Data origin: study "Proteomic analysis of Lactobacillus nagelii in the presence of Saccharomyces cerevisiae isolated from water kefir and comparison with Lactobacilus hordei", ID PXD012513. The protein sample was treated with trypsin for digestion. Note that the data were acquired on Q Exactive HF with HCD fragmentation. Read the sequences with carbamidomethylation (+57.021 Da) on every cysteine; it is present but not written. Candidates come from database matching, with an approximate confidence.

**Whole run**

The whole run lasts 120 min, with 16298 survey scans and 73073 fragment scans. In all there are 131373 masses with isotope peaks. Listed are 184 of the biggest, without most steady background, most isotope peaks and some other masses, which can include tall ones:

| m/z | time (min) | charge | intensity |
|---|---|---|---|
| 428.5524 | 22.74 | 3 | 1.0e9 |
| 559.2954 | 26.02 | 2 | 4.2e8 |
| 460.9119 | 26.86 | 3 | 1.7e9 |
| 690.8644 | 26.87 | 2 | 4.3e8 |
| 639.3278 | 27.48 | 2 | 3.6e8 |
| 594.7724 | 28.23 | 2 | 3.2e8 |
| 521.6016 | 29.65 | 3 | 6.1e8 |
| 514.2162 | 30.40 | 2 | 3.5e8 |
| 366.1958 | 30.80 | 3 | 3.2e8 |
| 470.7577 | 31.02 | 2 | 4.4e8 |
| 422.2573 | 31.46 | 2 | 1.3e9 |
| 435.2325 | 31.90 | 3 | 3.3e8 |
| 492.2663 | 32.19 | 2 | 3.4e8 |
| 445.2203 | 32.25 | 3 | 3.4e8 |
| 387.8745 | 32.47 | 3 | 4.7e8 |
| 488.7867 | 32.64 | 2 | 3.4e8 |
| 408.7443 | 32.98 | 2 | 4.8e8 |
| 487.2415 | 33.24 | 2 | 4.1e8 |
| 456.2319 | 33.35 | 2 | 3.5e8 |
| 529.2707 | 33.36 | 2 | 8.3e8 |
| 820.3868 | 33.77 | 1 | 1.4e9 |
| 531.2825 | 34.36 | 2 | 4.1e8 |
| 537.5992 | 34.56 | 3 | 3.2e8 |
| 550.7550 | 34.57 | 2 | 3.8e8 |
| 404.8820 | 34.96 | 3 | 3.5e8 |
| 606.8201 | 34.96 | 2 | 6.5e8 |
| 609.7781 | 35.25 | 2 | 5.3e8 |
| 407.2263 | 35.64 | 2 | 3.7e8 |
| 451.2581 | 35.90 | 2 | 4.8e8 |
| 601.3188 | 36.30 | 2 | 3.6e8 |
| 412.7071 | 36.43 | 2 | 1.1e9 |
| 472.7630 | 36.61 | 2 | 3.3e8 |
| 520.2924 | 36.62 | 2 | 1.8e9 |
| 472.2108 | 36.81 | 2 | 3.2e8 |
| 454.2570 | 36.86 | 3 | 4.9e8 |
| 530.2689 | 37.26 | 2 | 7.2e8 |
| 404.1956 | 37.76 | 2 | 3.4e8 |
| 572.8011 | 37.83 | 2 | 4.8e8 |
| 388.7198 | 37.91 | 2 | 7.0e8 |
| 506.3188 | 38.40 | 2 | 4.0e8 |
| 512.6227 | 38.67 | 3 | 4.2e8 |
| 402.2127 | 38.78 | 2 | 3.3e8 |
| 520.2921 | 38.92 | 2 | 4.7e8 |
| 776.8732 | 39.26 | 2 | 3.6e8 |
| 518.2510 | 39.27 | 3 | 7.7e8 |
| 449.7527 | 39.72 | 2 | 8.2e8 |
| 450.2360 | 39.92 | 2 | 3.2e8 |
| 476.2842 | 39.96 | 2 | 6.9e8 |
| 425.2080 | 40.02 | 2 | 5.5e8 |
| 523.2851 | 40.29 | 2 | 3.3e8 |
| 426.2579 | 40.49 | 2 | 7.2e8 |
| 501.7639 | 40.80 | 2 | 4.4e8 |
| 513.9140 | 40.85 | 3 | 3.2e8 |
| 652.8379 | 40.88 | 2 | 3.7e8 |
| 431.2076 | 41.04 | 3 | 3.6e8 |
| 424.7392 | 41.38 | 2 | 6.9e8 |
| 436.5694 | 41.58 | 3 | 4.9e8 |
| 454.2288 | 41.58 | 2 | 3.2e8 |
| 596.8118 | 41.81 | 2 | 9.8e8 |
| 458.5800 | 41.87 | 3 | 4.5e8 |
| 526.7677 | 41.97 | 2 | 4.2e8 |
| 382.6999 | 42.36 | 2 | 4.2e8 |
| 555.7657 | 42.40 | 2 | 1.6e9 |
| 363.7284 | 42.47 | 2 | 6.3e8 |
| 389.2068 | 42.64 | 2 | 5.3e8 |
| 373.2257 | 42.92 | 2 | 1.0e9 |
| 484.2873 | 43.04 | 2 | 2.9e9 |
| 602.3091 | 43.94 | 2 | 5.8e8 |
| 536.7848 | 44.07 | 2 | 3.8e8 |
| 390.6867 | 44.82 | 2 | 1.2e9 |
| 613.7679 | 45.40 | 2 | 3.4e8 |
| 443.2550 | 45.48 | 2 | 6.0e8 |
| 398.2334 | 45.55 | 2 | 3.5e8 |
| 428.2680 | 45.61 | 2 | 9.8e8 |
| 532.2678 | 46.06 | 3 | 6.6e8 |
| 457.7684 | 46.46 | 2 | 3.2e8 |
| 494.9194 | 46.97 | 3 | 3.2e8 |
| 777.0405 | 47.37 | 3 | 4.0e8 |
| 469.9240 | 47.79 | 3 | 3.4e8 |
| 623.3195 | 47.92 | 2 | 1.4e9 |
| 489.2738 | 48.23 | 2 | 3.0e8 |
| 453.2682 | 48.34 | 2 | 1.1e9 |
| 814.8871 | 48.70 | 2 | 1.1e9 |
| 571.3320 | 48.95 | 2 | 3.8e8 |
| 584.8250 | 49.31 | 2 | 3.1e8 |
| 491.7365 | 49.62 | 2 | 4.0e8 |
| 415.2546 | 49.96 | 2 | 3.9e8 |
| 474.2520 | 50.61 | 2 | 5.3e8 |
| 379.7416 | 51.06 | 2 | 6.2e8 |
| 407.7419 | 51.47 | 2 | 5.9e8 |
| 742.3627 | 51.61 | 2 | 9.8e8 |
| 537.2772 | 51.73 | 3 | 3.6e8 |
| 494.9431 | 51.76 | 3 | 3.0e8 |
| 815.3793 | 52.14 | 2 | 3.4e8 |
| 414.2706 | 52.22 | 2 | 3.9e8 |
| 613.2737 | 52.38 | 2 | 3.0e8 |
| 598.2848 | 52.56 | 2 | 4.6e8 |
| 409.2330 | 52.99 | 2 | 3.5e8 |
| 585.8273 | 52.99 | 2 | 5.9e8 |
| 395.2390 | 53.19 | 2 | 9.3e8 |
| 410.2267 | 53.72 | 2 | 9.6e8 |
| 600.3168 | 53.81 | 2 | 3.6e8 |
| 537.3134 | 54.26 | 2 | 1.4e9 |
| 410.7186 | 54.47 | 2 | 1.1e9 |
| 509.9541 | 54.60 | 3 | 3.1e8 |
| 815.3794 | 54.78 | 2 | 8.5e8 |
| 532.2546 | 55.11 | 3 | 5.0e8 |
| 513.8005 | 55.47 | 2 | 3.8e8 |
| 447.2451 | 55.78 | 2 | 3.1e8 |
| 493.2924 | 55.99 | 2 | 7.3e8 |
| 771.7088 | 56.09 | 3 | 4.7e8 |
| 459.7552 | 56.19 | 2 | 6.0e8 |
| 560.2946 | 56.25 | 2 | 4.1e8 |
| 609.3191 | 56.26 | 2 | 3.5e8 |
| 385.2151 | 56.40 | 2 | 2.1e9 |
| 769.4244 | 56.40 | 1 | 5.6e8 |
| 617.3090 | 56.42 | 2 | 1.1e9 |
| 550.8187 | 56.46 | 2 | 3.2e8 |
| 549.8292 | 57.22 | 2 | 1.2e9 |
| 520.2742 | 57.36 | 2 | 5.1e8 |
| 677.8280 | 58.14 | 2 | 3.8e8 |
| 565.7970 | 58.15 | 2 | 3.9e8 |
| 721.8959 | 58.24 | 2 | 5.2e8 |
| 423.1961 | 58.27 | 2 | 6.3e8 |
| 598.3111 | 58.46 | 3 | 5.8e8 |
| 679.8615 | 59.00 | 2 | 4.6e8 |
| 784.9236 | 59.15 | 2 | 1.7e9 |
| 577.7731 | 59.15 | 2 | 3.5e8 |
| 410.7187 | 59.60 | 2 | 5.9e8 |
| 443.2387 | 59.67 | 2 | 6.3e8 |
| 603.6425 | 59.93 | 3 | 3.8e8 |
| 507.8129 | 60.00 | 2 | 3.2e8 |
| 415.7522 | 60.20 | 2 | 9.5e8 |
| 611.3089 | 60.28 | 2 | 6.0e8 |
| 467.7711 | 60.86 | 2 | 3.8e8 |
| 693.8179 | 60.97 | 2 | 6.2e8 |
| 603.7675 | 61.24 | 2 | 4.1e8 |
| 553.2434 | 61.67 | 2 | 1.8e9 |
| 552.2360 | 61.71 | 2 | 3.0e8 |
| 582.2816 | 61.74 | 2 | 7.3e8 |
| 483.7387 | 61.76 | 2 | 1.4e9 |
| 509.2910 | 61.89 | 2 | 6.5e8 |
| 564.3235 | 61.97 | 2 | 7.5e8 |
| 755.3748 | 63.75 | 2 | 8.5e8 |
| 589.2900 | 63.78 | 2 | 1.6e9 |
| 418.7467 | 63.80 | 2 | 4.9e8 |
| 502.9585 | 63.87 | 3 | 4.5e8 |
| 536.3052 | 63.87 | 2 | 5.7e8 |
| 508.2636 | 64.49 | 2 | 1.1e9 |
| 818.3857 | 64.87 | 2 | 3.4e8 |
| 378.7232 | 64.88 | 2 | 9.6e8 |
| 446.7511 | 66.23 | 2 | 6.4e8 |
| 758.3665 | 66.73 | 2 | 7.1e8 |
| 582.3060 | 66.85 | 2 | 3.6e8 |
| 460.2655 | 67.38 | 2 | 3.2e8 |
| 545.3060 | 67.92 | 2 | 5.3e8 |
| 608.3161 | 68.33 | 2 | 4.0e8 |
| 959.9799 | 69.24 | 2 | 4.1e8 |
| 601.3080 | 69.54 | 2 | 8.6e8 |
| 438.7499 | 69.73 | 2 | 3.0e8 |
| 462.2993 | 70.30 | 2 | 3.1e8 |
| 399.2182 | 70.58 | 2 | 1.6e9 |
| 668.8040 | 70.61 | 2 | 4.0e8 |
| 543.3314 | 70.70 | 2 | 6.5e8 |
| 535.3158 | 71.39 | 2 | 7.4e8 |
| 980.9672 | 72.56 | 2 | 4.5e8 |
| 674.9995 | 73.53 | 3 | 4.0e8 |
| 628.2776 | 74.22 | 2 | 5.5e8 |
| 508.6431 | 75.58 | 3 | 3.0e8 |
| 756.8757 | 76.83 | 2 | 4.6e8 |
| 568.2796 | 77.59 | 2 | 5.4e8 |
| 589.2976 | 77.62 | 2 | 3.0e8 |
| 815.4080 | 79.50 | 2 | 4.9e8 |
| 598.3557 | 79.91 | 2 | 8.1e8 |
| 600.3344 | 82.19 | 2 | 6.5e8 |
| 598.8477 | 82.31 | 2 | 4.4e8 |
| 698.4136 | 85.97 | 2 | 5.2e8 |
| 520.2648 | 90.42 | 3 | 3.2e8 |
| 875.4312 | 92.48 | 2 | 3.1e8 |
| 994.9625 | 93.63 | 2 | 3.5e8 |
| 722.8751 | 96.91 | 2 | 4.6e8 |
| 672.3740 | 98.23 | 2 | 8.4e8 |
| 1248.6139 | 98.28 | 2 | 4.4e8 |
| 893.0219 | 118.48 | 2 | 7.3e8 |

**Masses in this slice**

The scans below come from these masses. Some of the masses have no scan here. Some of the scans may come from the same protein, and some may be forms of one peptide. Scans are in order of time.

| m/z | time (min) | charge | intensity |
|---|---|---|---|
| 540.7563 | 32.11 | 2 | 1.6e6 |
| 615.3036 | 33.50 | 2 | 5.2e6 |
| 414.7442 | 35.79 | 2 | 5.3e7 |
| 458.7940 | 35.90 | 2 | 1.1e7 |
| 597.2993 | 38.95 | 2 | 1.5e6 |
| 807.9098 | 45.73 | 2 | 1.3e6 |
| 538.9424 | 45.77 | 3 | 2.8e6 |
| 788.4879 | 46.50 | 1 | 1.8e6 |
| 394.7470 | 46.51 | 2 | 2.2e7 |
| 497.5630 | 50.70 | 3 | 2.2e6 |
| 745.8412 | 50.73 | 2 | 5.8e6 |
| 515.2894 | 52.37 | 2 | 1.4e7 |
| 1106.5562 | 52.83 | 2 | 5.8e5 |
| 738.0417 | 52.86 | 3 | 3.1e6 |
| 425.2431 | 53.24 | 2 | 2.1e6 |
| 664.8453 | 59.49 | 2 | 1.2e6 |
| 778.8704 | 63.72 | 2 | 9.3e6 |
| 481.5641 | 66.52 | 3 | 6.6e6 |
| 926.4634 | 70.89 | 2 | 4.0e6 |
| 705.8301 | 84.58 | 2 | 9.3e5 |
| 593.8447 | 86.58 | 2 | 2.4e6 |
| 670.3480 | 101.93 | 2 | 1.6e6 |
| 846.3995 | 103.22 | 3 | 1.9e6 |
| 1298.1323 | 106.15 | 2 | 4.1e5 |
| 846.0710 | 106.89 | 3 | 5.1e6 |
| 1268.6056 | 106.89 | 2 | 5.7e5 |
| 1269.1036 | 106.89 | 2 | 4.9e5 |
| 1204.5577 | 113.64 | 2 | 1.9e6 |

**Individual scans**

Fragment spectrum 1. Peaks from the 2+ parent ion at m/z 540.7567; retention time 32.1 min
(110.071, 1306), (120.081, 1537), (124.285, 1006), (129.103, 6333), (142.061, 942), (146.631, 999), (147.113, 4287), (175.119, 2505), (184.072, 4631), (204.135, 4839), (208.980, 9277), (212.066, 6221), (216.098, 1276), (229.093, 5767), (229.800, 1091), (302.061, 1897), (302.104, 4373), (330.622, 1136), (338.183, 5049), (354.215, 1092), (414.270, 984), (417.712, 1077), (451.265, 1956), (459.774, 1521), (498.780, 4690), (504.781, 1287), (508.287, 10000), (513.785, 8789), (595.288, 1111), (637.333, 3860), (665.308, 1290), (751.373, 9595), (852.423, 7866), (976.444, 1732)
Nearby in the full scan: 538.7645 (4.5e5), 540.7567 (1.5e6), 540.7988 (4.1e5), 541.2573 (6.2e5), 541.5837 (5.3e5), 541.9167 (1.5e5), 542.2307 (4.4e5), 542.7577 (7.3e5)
Best candidate: NNTNEGLYR
Conf.: confident
Next best: nothing close
From: Peptide ABC transporter substrate-binding protein (BSQ49_01060, A0A3S6QM83, Liquorilactobacillus hordei)
Assignments: y4 (508.287), y6 (751.373), y7 (852.423), b2-NH3 (212.066), b2 (229.093), y2 (338.183), y5 (637.333), y1 (175.119), y3 (451.265), int(NT) (216.098), y7-H2O²⁺ (417.712)

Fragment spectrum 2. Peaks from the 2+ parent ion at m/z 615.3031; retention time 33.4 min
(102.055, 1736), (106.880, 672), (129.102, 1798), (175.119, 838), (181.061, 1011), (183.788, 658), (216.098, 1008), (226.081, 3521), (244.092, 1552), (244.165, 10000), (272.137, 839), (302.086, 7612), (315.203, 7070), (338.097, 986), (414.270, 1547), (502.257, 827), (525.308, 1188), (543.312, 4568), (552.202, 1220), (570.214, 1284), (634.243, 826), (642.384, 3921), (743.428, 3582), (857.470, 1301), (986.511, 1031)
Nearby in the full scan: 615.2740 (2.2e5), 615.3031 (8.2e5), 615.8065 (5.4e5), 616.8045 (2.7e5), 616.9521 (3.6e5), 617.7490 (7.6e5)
Best candidate: ENENTVEVAPK
Conf.: confident
Next best: nothing close
From: MucBP domain-containing protein (BSQ49_08770, A0A3Q8CA76, Liquorilactobacillus hordei)
Assignments: y2 (244.165), y3 (315.203), y5 (543.312), y6 (642.384), y7 (743.428), b2-H2O (226.081), y1-H2O (129.102), a1 (102.055), b2 (244.092), y4 (414.270), y8 (857.470), b5-H2O (570.214), y9 (986.511), a2 (216.098)

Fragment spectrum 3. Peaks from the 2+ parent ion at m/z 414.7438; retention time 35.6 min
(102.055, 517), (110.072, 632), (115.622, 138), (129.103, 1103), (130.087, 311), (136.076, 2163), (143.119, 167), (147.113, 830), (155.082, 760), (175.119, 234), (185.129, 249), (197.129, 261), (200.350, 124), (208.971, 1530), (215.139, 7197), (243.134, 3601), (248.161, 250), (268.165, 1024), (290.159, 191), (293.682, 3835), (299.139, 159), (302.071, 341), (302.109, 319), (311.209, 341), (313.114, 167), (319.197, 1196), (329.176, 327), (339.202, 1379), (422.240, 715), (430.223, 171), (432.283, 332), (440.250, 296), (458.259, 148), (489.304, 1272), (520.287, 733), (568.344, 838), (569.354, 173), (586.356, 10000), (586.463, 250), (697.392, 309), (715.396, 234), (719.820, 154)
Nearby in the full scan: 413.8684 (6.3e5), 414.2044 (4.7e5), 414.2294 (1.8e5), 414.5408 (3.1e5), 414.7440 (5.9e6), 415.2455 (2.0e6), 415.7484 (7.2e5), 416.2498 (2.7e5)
Best candidate: IEPGIATK
Conf.: likely
Next best: IEPGLATK (unlikely)
I/L variants: identical fragment masses.
From: Peptide ABC transporter substrate-binding protein (BSQ49_01060, A0A3S6QM83, Liquorilactobacillus hordei)
Assignments, assuming the first: y6 (586.356), a2 (215.139), y6²⁺ (293.682), b2 (243.134), int(PGIA) (339.202), y5 (489.304), y3 (319.197), y1-H2O (129.103), int(PGI) (268.165), y6-H2O (568.344), y1 (147.113), int(PG) (155.082), immonium E (102.055), y4 (432.283), y1-NH3 (130.087), y7-H2O (697.392), int(PGIAT) (440.250), y2 (248.161), int(IA) (185.129), y7 (715.396)

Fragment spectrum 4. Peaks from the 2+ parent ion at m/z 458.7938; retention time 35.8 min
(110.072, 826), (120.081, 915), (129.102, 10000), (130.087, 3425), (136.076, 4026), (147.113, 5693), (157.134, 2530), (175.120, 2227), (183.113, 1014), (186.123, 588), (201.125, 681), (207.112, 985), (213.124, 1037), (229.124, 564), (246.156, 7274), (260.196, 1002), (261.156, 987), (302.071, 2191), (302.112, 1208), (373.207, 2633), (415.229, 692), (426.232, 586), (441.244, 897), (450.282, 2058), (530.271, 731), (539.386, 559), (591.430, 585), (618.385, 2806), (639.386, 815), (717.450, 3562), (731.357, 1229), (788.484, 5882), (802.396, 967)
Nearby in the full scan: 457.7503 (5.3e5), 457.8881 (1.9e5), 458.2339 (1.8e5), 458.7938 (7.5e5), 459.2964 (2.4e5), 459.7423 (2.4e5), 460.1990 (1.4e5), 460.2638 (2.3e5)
Best candidate: KAVSTLGIK
Conf.: probable
Next best: nothing close
From: Peptide ABC transporter substrate-binding protein (BSQ49_01060, A0A3S6QM83, Liquorilactobacillus hordei)
Assignments: y1-H2O (129.102), y8 (788.484), y1 (147.113), y7 (717.450), y1-NH3 (130.087), y6 (618.385), prec-NH3²⁺ (450.282), b2-NH3 (183.113), y2 (260.196), b7-H2O (639.386)

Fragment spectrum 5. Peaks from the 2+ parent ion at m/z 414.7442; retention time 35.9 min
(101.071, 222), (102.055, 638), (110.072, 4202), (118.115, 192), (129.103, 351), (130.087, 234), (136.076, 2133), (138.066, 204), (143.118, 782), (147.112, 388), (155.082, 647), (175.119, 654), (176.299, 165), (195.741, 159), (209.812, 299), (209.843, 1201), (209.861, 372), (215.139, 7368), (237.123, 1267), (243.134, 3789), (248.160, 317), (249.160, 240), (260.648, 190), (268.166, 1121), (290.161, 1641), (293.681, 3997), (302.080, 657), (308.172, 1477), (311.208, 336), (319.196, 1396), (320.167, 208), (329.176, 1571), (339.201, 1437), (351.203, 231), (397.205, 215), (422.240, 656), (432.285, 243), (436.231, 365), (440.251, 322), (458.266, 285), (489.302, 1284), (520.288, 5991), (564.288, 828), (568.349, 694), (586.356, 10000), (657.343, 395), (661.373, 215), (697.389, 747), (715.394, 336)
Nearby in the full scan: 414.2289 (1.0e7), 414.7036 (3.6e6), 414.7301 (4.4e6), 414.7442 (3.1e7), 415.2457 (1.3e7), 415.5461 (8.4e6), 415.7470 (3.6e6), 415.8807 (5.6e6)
Best candidate: IEPGIATK
Conf.: likely
Next best: IEPGLATK (unlikely)
I/L variants: identical fragment masses.
From: Peptide ABC transporter substrate-binding protein (BSQ49_01060, A0A3S6QM83, Liquorilactobacillus hordei)
Assignments, assuming the first: y6 (586.356), a2 (215.139), y6²⁺ (293.681), b2 (243.134), int(PGIA) (339.201), y3 (319.196), y5 (489.302), int(PGI) (268.166), y7-H2O (697.389), y6-H2O (568.349), int(PG) (155.082), immonium E (102.055), y1 (147.112), y1-H2O (129.103), y7 (715.394), int(PGIAT) (440.251), y2 (248.160), y4 (432.285), y1-NH3 (130.087), b4 (397.205)

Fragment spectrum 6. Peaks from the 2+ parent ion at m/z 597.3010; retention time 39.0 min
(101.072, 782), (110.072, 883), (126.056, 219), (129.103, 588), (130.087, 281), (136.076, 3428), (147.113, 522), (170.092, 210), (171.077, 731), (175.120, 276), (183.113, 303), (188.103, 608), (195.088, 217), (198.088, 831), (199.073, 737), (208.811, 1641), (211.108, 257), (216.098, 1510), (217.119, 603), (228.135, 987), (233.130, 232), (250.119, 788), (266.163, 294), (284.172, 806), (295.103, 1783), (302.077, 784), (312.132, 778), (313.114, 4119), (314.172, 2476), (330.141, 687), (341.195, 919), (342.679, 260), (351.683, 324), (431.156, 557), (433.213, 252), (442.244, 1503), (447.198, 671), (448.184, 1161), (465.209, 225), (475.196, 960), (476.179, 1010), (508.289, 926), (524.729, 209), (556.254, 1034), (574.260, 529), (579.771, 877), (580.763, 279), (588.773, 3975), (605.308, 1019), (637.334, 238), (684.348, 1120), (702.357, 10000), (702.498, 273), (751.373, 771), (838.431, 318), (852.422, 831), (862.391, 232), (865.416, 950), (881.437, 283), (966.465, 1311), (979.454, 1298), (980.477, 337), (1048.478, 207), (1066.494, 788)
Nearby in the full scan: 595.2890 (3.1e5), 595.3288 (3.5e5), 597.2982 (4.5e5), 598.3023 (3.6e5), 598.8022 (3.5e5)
Relative to scan 1, the neutral mass is about 113.09 Da heavier. Shared peaks include that scan's y1, y4, y5, y6 and y7.
Best candidate: LNNTNEGLYR
Conf.: probable
Next best: nothing close
From: Peptide ABC transporter substrate-binding protein (BSQ49_01060, A0A3S6QM83, Liquorilactobacillus hordei)
Assignments: immonium Y (136.076), y8 (966.465), b2 (228.135), y4 (508.289), y7 (852.422), y6 (751.373), y1 (175.120), b2-NH3 (211.108), y5 (637.334)

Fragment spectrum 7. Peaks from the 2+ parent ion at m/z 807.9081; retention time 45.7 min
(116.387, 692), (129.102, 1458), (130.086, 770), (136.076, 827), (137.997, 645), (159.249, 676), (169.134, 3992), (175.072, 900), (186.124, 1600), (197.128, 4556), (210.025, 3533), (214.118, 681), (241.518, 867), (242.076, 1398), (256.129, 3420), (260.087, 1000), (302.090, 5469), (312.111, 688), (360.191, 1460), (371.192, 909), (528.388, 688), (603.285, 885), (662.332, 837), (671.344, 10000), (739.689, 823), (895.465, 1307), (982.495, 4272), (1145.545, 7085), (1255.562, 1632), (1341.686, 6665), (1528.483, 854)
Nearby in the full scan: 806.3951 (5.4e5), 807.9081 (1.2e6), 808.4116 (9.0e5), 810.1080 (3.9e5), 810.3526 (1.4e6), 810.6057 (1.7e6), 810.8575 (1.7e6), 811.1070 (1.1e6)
Best candidate: SSVPVYSSPEGHQLK
Conf.: probable
Next best: nothing close
From: MucBP domain-containing protein (BSQ49_08770, A0A3Q8CA76, Liquorilactobacillus hordei)
Assignments: y12²⁺ (671.344), y10 (1145.545), y12 (1341.686), int(VP) (197.128), y9 (982.495), int(VP-CO) (169.134), b3-H2O (256.129), int(PVY) (360.191), y1-H2O (129.102), y8 (895.465), b4 (371.192), b2 (175.072), y12-H2O²⁺ (662.332), immonium Y (136.076), y1-NH3 (130.086)

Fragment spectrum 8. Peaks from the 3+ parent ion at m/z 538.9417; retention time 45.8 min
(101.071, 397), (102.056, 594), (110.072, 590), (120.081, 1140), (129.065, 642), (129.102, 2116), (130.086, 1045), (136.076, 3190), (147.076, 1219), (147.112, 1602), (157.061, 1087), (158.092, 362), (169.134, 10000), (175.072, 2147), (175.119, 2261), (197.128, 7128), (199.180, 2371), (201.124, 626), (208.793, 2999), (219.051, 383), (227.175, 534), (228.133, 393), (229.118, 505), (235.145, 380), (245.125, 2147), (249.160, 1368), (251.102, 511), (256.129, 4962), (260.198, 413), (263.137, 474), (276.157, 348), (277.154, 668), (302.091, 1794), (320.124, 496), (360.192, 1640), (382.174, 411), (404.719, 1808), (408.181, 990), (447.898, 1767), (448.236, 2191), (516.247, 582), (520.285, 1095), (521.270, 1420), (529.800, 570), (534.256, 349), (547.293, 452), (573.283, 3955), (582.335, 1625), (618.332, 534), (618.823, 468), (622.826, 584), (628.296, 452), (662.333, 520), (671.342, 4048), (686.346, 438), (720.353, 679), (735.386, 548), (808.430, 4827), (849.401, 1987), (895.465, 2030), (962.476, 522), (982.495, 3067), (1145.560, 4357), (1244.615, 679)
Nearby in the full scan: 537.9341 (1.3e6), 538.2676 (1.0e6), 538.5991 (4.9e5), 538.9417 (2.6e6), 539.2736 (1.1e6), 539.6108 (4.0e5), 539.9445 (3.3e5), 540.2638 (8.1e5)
The same neutral mass as scan 7, at another charge and at about the same time. Shared peaks include that scan's b2, y8, y9, y10 and y12²⁺.
Best candidate: SSVPVYSSPEGHQLK
Conf.: confident
Next best: nothing close
From: MucBP domain-containing protein (BSQ49_08770, A0A3Q8CA76, Liquorilactobacillus hordei)
Assignments: int(VP-CO) (169.134), int(VP) (197.128), b3-H2O (256.129), y7 (808.430), y10 (1145.560), y12²⁺ (671.342), y10²⁺ (573.283), immonium Y (136.076), y9 (982.495), y8²⁺ (448.236), b2 (175.072), y1-H2O (129.102), y8 (895.465), y7²⁺ (404.719), y12³⁺ (447.898), int(PVY) (360.192), y5 (582.335), y1 (147.112), a2 (147.076), b2-H2O (157.061), y1-NH3 (130.086), b7 (720.353), y11 (1244.615), immonium E (102.056), immonium H (110.072), y11²⁺ (622.826), y12-H2O²⁺ (662.333), int(YS) (251.102), int(VY) (263.137), y2 (260.198), immonium Q (101.071), int(VY-CO) (235.145), int(PVYSS) (534.256)

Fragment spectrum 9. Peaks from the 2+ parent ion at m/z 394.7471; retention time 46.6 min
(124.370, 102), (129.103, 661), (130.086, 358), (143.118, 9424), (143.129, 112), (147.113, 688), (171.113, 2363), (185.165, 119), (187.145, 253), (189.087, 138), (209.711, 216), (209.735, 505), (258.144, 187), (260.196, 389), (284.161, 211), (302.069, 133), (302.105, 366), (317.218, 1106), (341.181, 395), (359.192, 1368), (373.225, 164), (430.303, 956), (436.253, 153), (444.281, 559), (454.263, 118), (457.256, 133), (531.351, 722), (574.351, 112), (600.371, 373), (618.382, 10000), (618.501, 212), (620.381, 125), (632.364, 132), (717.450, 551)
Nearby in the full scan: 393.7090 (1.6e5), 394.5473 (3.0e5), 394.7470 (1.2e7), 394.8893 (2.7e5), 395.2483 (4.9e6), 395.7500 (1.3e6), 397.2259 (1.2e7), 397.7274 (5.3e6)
Compared with scan 4, this peptide measures about 128.09 Da lighter. Recurring here: that scan's y1, y2, y6 and y7.
Best candidate: AVSTLGIK
Conf.: confident
Next best: nothing close
From: Peptide ABC transporter substrate-binding protein (BSQ49_01060, A0A3S6QM83, Liquorilactobacillus hordei)
Assignments: y6 (618.382), a2 (143.118), b2 (171.113), b4 (359.192), y3 (317.218), y4 (430.303), y5 (531.351), y1 (147.113), y1-H2O (129.103), y7 (717.450), b4-H2O (341.181), y2 (260.196), y6-H2O (600.371), y1-NH3 (130.086), b3 (258.144), int(ST) (189.087), b5-H2O (454.263)

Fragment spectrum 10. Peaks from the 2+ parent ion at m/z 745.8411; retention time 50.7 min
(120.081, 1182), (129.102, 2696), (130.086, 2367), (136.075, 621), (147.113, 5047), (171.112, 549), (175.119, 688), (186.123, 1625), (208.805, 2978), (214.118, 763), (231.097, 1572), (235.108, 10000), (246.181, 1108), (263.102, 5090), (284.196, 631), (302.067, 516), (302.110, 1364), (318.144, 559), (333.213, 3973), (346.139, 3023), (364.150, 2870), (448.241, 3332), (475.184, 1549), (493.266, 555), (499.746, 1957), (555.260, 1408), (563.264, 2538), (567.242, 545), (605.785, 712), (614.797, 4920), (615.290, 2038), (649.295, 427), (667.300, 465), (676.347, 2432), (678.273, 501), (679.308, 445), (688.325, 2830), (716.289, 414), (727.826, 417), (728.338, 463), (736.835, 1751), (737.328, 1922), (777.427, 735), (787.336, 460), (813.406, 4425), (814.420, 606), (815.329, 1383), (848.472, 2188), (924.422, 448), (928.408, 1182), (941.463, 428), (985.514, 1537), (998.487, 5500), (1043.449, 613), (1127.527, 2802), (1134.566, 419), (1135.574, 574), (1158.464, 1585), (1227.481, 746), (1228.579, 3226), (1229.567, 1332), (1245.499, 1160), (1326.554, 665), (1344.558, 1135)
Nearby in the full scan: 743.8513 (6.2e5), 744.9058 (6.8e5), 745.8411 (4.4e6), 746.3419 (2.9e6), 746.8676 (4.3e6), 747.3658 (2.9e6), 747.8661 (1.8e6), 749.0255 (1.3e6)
Best candidate: DFTEGQHLDDSVK
Conf.: confident
Next best: nothing close
From: MucBP domain-containing protein (BSQ49_08770, A0A3Q8CA76, Liquorilactobacillus hordei)
Assignments: a2 (235.108), y9 (998.487), b2 (263.102), y1 (147.113), y11²⁺ (614.797), y7 (813.406), y3 (333.213), y4 (448.241), y11 (1228.579), b3-H2O (346.139), b3 (364.150), y12²⁺ (688.325), y10 (1127.527), y1-H2O (129.102), y5 (563.264), y6 (676.347), y1-NH3 (130.086), y9²⁺ (499.746), prec-NH3²⁺ (737.328), prec-H2O²⁺ (736.835), b10 (1158.464), int(TE) (231.097), b4-H2O (475.184), y10-H2O²⁺ (555.260), b7 (815.329), b8 (928.408), immonium F (120.081), b11 (1245.499), b12 (1344.558), y2 (246.181), b11-H2O (1227.481), y11-H2O²⁺ (605.785), b12-H2O (1326.554), b9 (1043.449), b6 (678.273), a7 (787.336), y8 (941.463)

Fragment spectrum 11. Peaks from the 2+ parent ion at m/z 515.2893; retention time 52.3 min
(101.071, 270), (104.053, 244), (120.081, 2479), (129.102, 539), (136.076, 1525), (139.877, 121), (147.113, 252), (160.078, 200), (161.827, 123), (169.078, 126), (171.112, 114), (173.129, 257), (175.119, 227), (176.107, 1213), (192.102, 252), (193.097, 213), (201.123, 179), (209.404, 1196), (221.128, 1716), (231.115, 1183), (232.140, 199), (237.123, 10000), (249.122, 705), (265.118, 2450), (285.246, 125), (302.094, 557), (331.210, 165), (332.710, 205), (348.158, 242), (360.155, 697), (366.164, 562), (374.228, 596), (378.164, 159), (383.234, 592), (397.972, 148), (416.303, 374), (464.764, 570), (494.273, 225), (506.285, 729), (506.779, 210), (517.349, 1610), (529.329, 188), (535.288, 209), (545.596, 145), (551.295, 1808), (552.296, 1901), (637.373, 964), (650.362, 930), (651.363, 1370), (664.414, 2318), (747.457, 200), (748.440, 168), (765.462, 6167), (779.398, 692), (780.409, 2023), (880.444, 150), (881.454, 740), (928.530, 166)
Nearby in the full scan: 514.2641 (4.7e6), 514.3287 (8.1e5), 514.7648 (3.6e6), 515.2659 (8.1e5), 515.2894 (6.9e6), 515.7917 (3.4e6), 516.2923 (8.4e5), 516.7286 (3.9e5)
Best candidate: TYTFTLRK
Conf.: confident
Next best: nothing close
From: Peptide ABC transporter substrate-binding protein (BSQ49_01060, A0A3S6QM83, Liquorilactobacillus hordei)
Assignments: a2 (237.123), y6 (765.462), immonium F (120.081), b2 (265.118), y5 (664.414), y4 (517.349), immonium Y (136.076), prec-H2O²⁺ (506.285), y6-H2O²⁺ (374.228), y6²⁺ (383.234), y7²⁺ (464.764), b3 (366.164), y1-H2O (129.102), y3 (416.303), y1 (147.113), b3-H2O (348.158), prec-NH3²⁺ (506.779), y5²⁺ (332.710), y6-H2O (747.457), y6-NH3 (748.440), y7 (928.530)
Apparently also in the isolation window: FTEVGYVGR [z=2] - y1 (175.119), y2 (232.140), b2 (249.122), y3 (331.210), b3 (378.164), y4 (494.273), y5 (551.295), y6 (650.362)

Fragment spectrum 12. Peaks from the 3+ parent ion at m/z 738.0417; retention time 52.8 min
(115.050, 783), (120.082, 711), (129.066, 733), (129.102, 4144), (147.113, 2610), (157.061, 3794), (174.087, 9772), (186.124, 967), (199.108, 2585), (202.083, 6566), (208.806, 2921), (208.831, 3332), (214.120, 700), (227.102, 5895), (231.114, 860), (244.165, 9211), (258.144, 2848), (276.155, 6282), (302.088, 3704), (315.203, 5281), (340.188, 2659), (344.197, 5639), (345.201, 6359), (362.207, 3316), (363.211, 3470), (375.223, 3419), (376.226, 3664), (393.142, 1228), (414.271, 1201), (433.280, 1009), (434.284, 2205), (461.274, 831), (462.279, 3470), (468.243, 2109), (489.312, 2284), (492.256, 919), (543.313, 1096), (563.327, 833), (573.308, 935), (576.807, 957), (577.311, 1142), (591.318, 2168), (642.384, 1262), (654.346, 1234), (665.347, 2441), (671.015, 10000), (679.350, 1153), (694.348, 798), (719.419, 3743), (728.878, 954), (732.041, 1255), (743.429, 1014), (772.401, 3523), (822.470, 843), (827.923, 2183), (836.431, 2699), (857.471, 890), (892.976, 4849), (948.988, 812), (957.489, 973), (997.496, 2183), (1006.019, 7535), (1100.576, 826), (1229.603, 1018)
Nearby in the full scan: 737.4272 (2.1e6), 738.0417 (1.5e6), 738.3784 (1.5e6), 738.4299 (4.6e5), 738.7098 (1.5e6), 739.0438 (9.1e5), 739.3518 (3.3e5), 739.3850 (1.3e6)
Compared with scan 2, the neutral mass is about 982.51 Da heavier. Shared peaks include scan 2's y2, y3, y4, y5, y6, y7 and y8.
Best candidate: NSPELQSVKENENTVEVAPK
Conf.: confident
Next best: nothing close
From: MucBP domain-containing protein (BSQ49_08770, A0A3Q8CA76, Liquorilactobacillus hordei)
Assignments: y18³⁺ (671.015), a2 (174.087), y2 (244.165), y18²⁺ (1006.019), b2 (202.083), int(PE) (227.102), y3 (315.203), y16²⁺ (892.976), y1-H2O (129.102), y14²⁺ (772.401), y7-H2O²⁺ (363.211), int(KE) (258.144), y15²⁺ (836.431), int(PEL) (340.188), y1 (147.113), int(PE-CO) (199.108), y15-NH3²⁺ (827.923), y18-NH3²⁺ (997.496), int(PELQ) (468.243), y6 (642.384), prec-H2O³⁺ (732.041), int(PELQSV) (654.346), y4 (414.271), y12²⁺ (679.350), y5 (543.313), y11 (1229.603), y7 (743.429), y17²⁺ (957.489), y13²⁺ (728.878), b9²⁺ (492.256), y8 (857.471), y17-NH3²⁺ (948.988)

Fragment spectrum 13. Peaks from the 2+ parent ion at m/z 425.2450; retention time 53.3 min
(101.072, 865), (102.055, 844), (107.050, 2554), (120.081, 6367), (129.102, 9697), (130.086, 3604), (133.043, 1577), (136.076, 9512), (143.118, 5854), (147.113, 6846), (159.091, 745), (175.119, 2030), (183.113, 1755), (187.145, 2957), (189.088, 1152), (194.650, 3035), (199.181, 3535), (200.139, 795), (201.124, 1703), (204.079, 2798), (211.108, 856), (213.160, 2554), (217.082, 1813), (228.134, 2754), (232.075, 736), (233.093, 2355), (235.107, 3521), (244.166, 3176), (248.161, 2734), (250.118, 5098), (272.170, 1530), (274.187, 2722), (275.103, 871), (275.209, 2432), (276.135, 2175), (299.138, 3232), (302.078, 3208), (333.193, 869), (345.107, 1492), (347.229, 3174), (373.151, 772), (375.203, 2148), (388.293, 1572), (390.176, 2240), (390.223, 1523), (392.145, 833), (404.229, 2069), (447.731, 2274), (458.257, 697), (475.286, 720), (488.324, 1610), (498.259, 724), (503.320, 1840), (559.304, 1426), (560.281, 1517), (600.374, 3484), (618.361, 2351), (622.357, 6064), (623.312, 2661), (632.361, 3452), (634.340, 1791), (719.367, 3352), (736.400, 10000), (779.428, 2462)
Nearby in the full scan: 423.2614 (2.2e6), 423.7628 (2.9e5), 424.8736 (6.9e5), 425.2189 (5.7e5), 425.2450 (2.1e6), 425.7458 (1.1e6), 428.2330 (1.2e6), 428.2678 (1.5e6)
Best candidate: INFQVTK
Conf.: confident
Next best: nothing close
From: a variant or close relative of Peptide ABC transporter substrate-binding protein (BSQ49_01060, A0A3S6QM83, Liquorilactobacillus hordei)
Assignments: y6 (736.400), y1-H2O (129.102), y1 (147.113), immonium F (120.081), y5 (622.357), y1-NH3 (130.086), y6-NH3 (719.367), y3 (347.229), b2 (228.134), y2 (248.161), int(NFQ) (390.176), b3 (375.203), immonium Q (101.072), b2-NH3 (211.108), a2 (200.139), y4 (475.286), y4-NH3 (458.257)
Apparently also in the isolation window: NYTDFEDIKK [z=3] - y2 (275.209), y3 (388.293), y4 (503.320), y5 (632.361), y6 (779.428)

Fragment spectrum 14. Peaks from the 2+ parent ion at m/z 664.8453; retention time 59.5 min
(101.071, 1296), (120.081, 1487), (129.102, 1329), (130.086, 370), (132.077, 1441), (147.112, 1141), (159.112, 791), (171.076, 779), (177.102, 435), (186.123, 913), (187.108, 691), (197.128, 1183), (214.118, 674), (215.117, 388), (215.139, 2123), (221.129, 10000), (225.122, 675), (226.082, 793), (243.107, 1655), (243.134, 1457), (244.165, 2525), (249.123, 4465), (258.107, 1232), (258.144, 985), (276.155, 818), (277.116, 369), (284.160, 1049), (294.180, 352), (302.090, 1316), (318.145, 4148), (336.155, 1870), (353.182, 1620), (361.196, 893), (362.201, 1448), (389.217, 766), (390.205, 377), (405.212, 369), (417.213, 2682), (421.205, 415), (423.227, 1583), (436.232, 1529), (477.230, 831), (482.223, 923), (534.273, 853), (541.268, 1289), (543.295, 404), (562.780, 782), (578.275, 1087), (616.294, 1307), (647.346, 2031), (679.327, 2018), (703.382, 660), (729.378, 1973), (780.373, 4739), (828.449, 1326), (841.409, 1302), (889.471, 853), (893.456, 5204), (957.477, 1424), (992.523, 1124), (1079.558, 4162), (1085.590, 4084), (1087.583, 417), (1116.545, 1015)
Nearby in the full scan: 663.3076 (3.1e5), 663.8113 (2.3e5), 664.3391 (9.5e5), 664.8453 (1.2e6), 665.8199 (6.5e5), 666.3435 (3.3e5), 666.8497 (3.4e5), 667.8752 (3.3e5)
Best candidate: TFSVITTTDNTK via the M+1 peak
Conf.: confident
Next best: nothing close
From: MucBP domain-containing protein (BSQ49_08770, A0A3Q8CA76, Liquorilactobacillus hordei)
Assignments: a2 (221.129), y8 (893.456), y7 (780.373), b2 (249.123), y10 (1079.558), b3-H2O (318.145), b4-H2O (417.213), int(IT) (215.139), y6 (679.327), b3 (336.155), immonium F (120.081), y3 (362.201), y1-H2O (129.102), int(IT-H2O) (197.128), y1 (147.112), y9 (992.523), y5 (578.275), y4 (477.230), int(SV-CO) (159.112), int(SV) (187.108), y1-NH3 (130.086)

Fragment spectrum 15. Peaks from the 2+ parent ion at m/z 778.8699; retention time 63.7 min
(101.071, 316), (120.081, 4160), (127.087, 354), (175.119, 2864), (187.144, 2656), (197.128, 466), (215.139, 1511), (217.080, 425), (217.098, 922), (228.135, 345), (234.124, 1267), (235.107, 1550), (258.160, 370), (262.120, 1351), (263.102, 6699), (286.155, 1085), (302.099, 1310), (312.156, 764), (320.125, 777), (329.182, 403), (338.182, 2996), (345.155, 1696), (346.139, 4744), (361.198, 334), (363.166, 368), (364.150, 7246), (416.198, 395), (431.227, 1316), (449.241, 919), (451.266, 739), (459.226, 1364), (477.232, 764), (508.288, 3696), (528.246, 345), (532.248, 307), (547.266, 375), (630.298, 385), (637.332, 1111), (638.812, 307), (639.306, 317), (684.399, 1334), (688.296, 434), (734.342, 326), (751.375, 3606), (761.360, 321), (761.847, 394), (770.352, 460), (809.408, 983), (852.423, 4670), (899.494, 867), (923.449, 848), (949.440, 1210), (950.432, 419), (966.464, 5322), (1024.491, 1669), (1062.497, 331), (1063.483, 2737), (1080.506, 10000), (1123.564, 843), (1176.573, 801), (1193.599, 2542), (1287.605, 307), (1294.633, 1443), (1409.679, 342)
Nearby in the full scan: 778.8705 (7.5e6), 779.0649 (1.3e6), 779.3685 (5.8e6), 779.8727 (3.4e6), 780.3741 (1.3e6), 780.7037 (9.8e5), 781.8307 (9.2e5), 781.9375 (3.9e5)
Relative to scan 6, the neutral mass is about 363.14 Da heavier. Recurring here: scan 6's y1, y4, y5, y6, y7 and y8.
Best candidate: FDTLNNTNEGLYR
Conf.: confident
Next best: nothing close
From: Peptide ABC transporter substrate-binding protein (BSQ49_01060, A0A3S6QM83, Liquorilactobacillus hordei)
Assignments: y9 (1080.506), b3 (364.150), b2 (263.102), y8 (966.464), b3-H2O (346.139), y7 (852.423), immonium F (120.081), y4 (508.288), y6 (751.375), y2 (338.182), y1 (175.119), y9-NH3 (1063.483), int(TL-CO) (187.144), y10 (1193.599), a2 (235.107), int(TL) (215.139), y11 (1294.633), b4-H2O (459.226), y8-NH3 (949.440), y5 (637.332), a4 (449.241), y10-NH3 (1176.573), b4 (477.232), y3 (451.266), int(TL-H2O) (197.128), prec-NH3²⁺ (770.352), b6-NH3 (688.296), int(TLN) (329.182), int(LN) (228.135), y12 (1409.679), y9-H2O (1062.497), y6-NH3 (734.342), y11-NH3²⁺ (639.306), y9-NH3²⁺ (532.248), y11-H2O²⁺ (638.812)

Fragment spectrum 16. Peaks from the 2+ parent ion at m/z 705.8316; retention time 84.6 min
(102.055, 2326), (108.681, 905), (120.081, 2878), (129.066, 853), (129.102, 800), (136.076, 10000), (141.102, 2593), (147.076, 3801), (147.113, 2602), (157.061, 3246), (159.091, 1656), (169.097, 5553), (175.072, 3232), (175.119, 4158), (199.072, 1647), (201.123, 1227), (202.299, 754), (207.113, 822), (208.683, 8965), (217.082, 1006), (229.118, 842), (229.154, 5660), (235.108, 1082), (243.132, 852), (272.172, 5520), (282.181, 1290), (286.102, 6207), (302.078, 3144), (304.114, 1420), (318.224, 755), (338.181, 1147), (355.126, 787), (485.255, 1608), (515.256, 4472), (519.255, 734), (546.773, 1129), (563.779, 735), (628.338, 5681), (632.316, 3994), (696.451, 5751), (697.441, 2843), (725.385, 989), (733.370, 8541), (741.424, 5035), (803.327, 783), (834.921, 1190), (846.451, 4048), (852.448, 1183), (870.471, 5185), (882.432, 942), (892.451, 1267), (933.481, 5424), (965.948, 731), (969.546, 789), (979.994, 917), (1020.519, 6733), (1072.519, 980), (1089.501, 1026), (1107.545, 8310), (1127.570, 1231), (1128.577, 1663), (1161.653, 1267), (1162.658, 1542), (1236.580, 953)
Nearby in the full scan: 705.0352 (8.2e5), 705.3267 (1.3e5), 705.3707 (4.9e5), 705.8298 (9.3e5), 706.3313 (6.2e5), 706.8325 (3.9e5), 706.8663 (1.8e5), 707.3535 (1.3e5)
Best candidate: SSESSSLTFFYR
Conf.: confident
Next best: nothing close
From: MucBP domain-containing protein (BSQ49_08770, A0A3Q8CA76, Liquorilactobacillus hordei)
Assignments: immonium Y (136.076), y5 (733.370), y9 (1107.545), y8 (1020.519), b3-H2O (286.102), y7 (933.481), y1 (175.119), y6 (846.451), y4 (632.316), a2 (147.076), b2-H2O (157.061), b2 (175.072), immonium F (120.081), immonium E (102.055), int(SE-H2O) (199.072), y3 (485.255), b3 (304.114), int(SL) (201.123), y2 (338.181), int(SE) (217.082), y10 (1236.580)

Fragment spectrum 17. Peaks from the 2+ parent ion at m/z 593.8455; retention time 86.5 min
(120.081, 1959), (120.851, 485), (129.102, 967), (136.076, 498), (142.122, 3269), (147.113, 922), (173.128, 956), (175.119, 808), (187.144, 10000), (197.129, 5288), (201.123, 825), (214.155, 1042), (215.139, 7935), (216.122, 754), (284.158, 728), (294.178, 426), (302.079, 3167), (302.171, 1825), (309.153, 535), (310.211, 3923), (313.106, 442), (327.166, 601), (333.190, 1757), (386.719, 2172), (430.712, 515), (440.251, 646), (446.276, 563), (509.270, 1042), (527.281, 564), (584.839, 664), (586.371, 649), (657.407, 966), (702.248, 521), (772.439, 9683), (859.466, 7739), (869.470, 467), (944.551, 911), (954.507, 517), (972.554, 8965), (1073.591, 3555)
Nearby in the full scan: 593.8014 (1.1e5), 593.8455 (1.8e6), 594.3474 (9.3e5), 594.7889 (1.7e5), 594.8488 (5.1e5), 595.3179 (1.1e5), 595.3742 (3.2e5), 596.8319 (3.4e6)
Best candidate: ITLSPQTIWK
Conf.: confident
Next best: nothing close
From: MucBP domain-containing protein (BSQ49_08770, A0A3Q8CA76, Liquorilactobacillus hordei)
Assignments: a2 (187.144), y6 (772.439), y8 (972.554), b2 (215.139), y7 (859.466), b2-H2O (197.129), b3-H2O (310.211), y9 (1073.591), y6²⁺ (386.719), int(TLS) (302.171), y2 (333.190), y1-H2O (129.102), int(LS-CO) (173.128), y1 (147.113), int(LS) (201.123), int(TLS-H2O) (284.158), prec-H2O²⁺ (584.839), int(PQTI) (440.251), int(PQT) (327.166), y3 (446.276), int(PQT-H2O) (309.153)

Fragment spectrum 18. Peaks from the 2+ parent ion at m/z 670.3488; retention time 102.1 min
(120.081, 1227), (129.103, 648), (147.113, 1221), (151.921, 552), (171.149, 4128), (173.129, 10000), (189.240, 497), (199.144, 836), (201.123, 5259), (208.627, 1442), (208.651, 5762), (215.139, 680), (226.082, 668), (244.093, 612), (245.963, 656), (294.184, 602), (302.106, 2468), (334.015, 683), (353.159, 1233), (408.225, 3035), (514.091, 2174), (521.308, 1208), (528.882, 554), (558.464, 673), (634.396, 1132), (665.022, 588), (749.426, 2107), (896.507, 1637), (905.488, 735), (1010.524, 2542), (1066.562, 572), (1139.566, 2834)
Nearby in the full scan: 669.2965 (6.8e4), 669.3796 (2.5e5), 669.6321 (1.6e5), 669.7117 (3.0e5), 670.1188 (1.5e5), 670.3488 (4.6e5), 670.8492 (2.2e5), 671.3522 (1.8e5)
Best candidate: SLENFDLINFK
Conf.: confident
Next best: nothing close
From: MucBP domain-containing protein (BSQ49_08770, A0A3Q8CA76, Liquorilactobacillus hordei)
Assignments: a2 (173.129), b2 (201.123), y3 (408.225), y9 (1139.566), y8 (1010.524), y6 (749.426), immonium F (120.081), y1 (147.113), y4 (521.308), y5 (634.396), int(EN-H2O) (226.082), y1-H2O (129.103), int(EN) (244.093), y2 (294.184)

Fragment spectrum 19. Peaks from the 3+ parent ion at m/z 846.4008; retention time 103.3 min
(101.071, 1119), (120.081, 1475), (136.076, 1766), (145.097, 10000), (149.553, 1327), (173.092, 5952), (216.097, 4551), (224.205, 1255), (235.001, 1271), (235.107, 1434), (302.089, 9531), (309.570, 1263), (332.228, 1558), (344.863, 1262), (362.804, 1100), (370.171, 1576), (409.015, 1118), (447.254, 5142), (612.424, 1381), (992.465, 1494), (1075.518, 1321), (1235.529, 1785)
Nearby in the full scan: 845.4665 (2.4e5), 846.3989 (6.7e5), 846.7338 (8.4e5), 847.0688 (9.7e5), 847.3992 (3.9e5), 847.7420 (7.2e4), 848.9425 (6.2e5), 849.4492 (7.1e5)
Best candidate: TASQYAYLFSGIENADDIMN[Deamidated]GKK
Conf.: possible
Next best: nothing close
From: Peptide ABC transporter substrate-binding protein (BSQ49_01060, A0A3S6QM83, Liquorilactobacillus hordei), if the peptide is right
Assignments: a2 (145.097), b2 (173.092), y4 (447.254), int(SQ) (216.097), immonium Y (136.076), b4-H2O (370.171), y3 (332.228), y9 (992.465), immonium F (120.081), int(YA) (235.107), y19²⁺ (1075.518), immonium Q (101.071)

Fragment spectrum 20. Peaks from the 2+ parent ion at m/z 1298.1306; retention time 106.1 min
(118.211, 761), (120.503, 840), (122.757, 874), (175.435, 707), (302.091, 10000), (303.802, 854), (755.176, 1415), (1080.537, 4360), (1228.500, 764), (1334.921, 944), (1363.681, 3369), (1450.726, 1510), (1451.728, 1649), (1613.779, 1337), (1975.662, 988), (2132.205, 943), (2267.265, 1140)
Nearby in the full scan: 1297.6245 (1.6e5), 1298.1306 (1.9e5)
Best candidate: GYLGDAYQLYSPSVPEYSLMNVK via the M+1 peak
Conf.: possible
Next best: nothing close
From: MucBP domain-containing protein (BSQ49_08770, A0A3Q8CA76, Liquorilactobacillus hordei), if the peptide is right
Assignments: y9 (1080.537), y12 (1363.681), y13 iso1 (1451.728), y13 (1450.726), y14 (1613.779)

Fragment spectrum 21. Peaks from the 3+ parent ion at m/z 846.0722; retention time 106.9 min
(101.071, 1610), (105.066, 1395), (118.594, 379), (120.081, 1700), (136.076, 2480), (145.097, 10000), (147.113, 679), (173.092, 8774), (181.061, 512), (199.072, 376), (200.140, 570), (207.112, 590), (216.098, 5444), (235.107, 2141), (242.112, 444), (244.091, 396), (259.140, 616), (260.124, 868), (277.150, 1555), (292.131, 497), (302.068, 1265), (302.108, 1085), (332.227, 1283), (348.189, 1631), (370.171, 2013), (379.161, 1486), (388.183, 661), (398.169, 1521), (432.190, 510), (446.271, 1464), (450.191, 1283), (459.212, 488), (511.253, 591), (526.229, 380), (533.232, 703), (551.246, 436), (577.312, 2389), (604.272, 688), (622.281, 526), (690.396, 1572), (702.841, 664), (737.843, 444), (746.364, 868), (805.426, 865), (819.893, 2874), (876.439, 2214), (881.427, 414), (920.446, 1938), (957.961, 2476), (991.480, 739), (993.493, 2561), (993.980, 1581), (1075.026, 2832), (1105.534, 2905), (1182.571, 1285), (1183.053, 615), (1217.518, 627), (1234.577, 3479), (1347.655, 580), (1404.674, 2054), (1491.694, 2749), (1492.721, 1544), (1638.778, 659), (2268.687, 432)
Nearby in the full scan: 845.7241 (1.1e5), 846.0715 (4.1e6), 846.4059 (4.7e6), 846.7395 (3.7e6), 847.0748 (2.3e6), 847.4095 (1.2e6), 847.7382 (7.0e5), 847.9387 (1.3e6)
Best candidate: TASQYAYLFSGIENADDIMNGKK
Conf.: confident
Next best: nothing close
From: Peptide ABC transporter substrate-binding protein (BSQ49_01060, A0A3S6QM83, Liquorilactobacillus hordei)
Assignments: a2 (145.097), b2 (173.092), int(SQ) (216.098), y11 (1234.577), y10 (1105.534), y15²⁺ (819.893), y19²⁺ (1075.026), y14 (1491.694), y18²⁺ (993.493), immonium Y (136.076), y17²⁺ (957.961), y5 (577.312), y16²⁺ (876.439), int(YA) (235.107), y13 (1404.674), b4-H2O (370.171), y8 (920.446), immonium F (120.081), int(AYL) (348.189), immonium Q (101.071), y6 (690.396), int(YAY) (398.169), int(SQY) (379.161), y4 (446.271), y21²⁺ (1182.571), y3 (332.227), b3 (260.124), y14²⁺ (746.364), y7 (805.426), y9 (991.480), b5-H2O (533.232), b6-H2O (604.272), y1 (147.113), y13²⁺ (702.841), b4 (388.183), y15 (1638.778), int(YAYL) (511.253), int(YA-CO) (207.112), y12 (1347.655), b6 (622.281), int(QY) (292.131), y14-NH3²⁺ (737.843), b3-H2O (242.112), b5 (551.246), int(EN) (244.091), int(QYAY) (526.229)

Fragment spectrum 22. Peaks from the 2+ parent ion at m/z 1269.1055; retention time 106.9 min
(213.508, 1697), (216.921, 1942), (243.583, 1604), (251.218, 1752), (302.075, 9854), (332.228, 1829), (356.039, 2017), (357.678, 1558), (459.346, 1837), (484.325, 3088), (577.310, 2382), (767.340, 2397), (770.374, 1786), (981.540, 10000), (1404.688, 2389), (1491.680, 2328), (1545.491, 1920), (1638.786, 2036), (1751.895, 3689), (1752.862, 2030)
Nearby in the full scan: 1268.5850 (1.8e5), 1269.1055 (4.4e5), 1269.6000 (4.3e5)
Best candidate: TASQYAYLFSGIENADDIMNGKK via the M+1 peak
Conf.: possible
Next best: nothing close
From: Peptide ABC transporter substrate-binding protein (BSQ49_01060, A0A3S6QM83, Liquorilactobacillus hordei), if the peptide is right
Assignments: y16 (1751.895), b7-H2O (767.340), y13 (1404.688), y5 (577.310), y15 (1638.786), y3 (332.228)

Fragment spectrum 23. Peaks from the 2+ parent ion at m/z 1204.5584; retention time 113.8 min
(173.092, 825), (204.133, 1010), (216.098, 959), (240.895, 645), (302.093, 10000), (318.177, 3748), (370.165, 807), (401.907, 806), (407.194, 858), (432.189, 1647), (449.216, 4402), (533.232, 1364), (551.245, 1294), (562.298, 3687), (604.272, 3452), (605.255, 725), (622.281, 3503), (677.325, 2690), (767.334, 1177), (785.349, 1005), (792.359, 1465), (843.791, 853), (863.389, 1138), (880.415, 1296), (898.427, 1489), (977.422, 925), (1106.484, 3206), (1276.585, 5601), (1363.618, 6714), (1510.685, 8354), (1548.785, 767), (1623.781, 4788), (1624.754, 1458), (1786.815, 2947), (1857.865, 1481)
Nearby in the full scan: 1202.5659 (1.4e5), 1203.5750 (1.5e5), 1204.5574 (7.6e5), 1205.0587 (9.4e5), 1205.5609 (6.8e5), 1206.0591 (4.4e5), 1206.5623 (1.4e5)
Compared with scan 21, the neutral mass is about 128.09 Da lighter. The peaks in common include that scan's b2, b5 and b6. Shifted by that mass: scan 21's y3 to 204.133 (y2 here), y4 to 318.177 (y3 here), y5 to 449.216 (y4 here), y6 to 562.298 (y5 here), y7 to 677.325 (y6 here).
Best candidate: TASQYAYLFSGIENADDIMNGK
Conf.: confident
Next best: nothing close
From: Peptide ABC transporter substrate-binding protein (BSQ49_01060, A0A3S6QM83, Liquorilactobacillus hordei)
Assignments: y14 (1510.685), y13 (1363.618), y12 (1276.585), y15 (1623.781), y4 (449.216), y3 (318.177), y5 (562.298), b6 (622.281), b6-H2O (604.272), y10 (1106.484), y16 (1786.815), y6 (677.325), y4-NH3 (432.189), b8 (898.427), y17 (1857.865), y7 (792.359), b5-H2O (533.232), b8-H2O (880.415), b5 (551.245), b7-H2O (767.334), y8 (863.389), y2 (204.133), b7 (785.349), int(SQ) (216.098), y9 (977.422), b2 (173.092), b4-H2O (370.165), b6-NH3 (605.255)

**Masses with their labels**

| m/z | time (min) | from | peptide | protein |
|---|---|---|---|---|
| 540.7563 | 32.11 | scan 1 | NNTNEGLYR | Peptide ABC transporter substrate-binding protein (A0A3S6QM83) |
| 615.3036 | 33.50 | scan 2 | ENENTVEVAPK | MucBP domain-containing protein (A0A3Q8CA76) |
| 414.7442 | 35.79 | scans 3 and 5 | IEPGIATK (I or L uncertain) | Peptide ABC transporter substrate-binding protein (A0A3S6QM83) |
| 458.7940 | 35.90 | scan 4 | KAVSTLGIK | Peptide ABC transporter substrate-binding protein (A0A3S6QM83) |
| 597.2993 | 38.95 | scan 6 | LNNTNEGLYR | Peptide ABC transporter substrate-binding protein (A0A3S6QM83) |
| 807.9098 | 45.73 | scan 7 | SSVPVYSSPEGHQLK | MucBP domain-containing protein (A0A3Q8CA76) |
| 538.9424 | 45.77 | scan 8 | SSVPVYSSPEGHQLK | MucBP domain-containing protein (A0A3Q8CA76) |
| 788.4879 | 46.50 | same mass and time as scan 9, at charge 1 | AVSTLGIK | Peptide ABC transporter substrate-binding protein (A0A3S6QM83) |
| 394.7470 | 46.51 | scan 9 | AVSTLGIK | Peptide ABC transporter substrate-binding protein (A0A3S6QM83) |
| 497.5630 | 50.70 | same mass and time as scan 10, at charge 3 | DFTEGQHLDDSVK | MucBP domain-containing protein (A0A3Q8CA76) |
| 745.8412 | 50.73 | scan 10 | DFTEGQHLDDSVK | MucBP domain-containing protein (A0A3Q8CA76) |
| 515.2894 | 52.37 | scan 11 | TYTFTLRK | Peptide ABC transporter substrate-binding protein (A0A3S6QM83) |
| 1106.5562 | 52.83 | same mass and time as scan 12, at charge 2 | NSPELQSVKENENTVEVAPK | MucBP domain-containing protein (A0A3Q8CA76) |
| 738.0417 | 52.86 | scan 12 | NSPELQSVKENENTVEVAPK | MucBP domain-containing protein (A0A3Q8CA76) |
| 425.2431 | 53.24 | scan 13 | INFQVTK | a variant or close relative of Peptide ABC transporter substrate-binding protein (A0A3S6QM83) |
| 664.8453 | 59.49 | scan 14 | TFSVITTTDNTK via the M+1 peak | MucBP domain-containing protein (A0A3Q8CA76) |
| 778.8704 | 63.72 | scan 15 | FDTLNNTNEGLYR | Peptide ABC transporter substrate-binding protein (A0A3S6QM83) |
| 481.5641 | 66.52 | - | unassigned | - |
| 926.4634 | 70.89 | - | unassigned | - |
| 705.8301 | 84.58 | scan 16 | SSESSSLTFFYR | MucBP domain-containing protein (A0A3Q8CA76) |
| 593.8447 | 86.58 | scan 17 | ITLSPQTIWK | MucBP domain-containing protein (A0A3Q8CA76) |
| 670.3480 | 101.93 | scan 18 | SLENFDLINFK | MucBP domain-containing protein (A0A3Q8CA76) |
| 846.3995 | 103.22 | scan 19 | TASQYAYLFSGIENADDIMN[Deamidated]GKK (uncertain) | Peptide ABC transporter substrate-binding protein (A0A3S6QM83), if the peptide is right |
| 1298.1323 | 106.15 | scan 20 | GYLGDAYQLYSPSVPEYSLMNVK via the M+1 peak (uncertain) | MucBP domain-containing protein (A0A3Q8CA76), if the peptide is right |
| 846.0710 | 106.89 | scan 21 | TASQYAYLFSGIENADDIMNGKK | Peptide ABC transporter substrate-binding protein (A0A3S6QM83) |
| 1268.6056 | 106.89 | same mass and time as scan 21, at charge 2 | TASQYAYLFSGIENADDIMNGKK | Peptide ABC transporter substrate-binding protein (A0A3S6QM83) |
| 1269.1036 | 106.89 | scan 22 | TASQYAYLFSGIENADDIMNGKK via the M+1 peak (uncertain) | Peptide ABC transporter substrate-binding protein (A0A3S6QM83), if the peptide is right |
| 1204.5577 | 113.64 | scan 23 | TASQYAYLFSGIENADDIMNGK | Peptide ABC transporter substrate-binding protein (A0A3S6QM83) |

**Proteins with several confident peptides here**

- Scans 1, 3, 4, 5, 6, 9, 11, 13, 15, 21 and 23: 10 peptides of Peptide ABC transporter substrate-binding protein (BSQ49_01060, A0A3S6QM83, Liquorilactobacillus hordei) or of its close relatives. Scans 19 and 22 may belong here too.
- Scans 2, 7, 8, 10, 12, 14, 16, 17 and 18: 8 peptides of MucBP domain-containing protein (BSQ49_08770, A0A3Q8CA76, Liquorilactobacillus hordei). These scans cover residues 34-53, 98-108, 184-195, 213-249 and 272-284 of its 351 residues. Scan 20 may belong here too.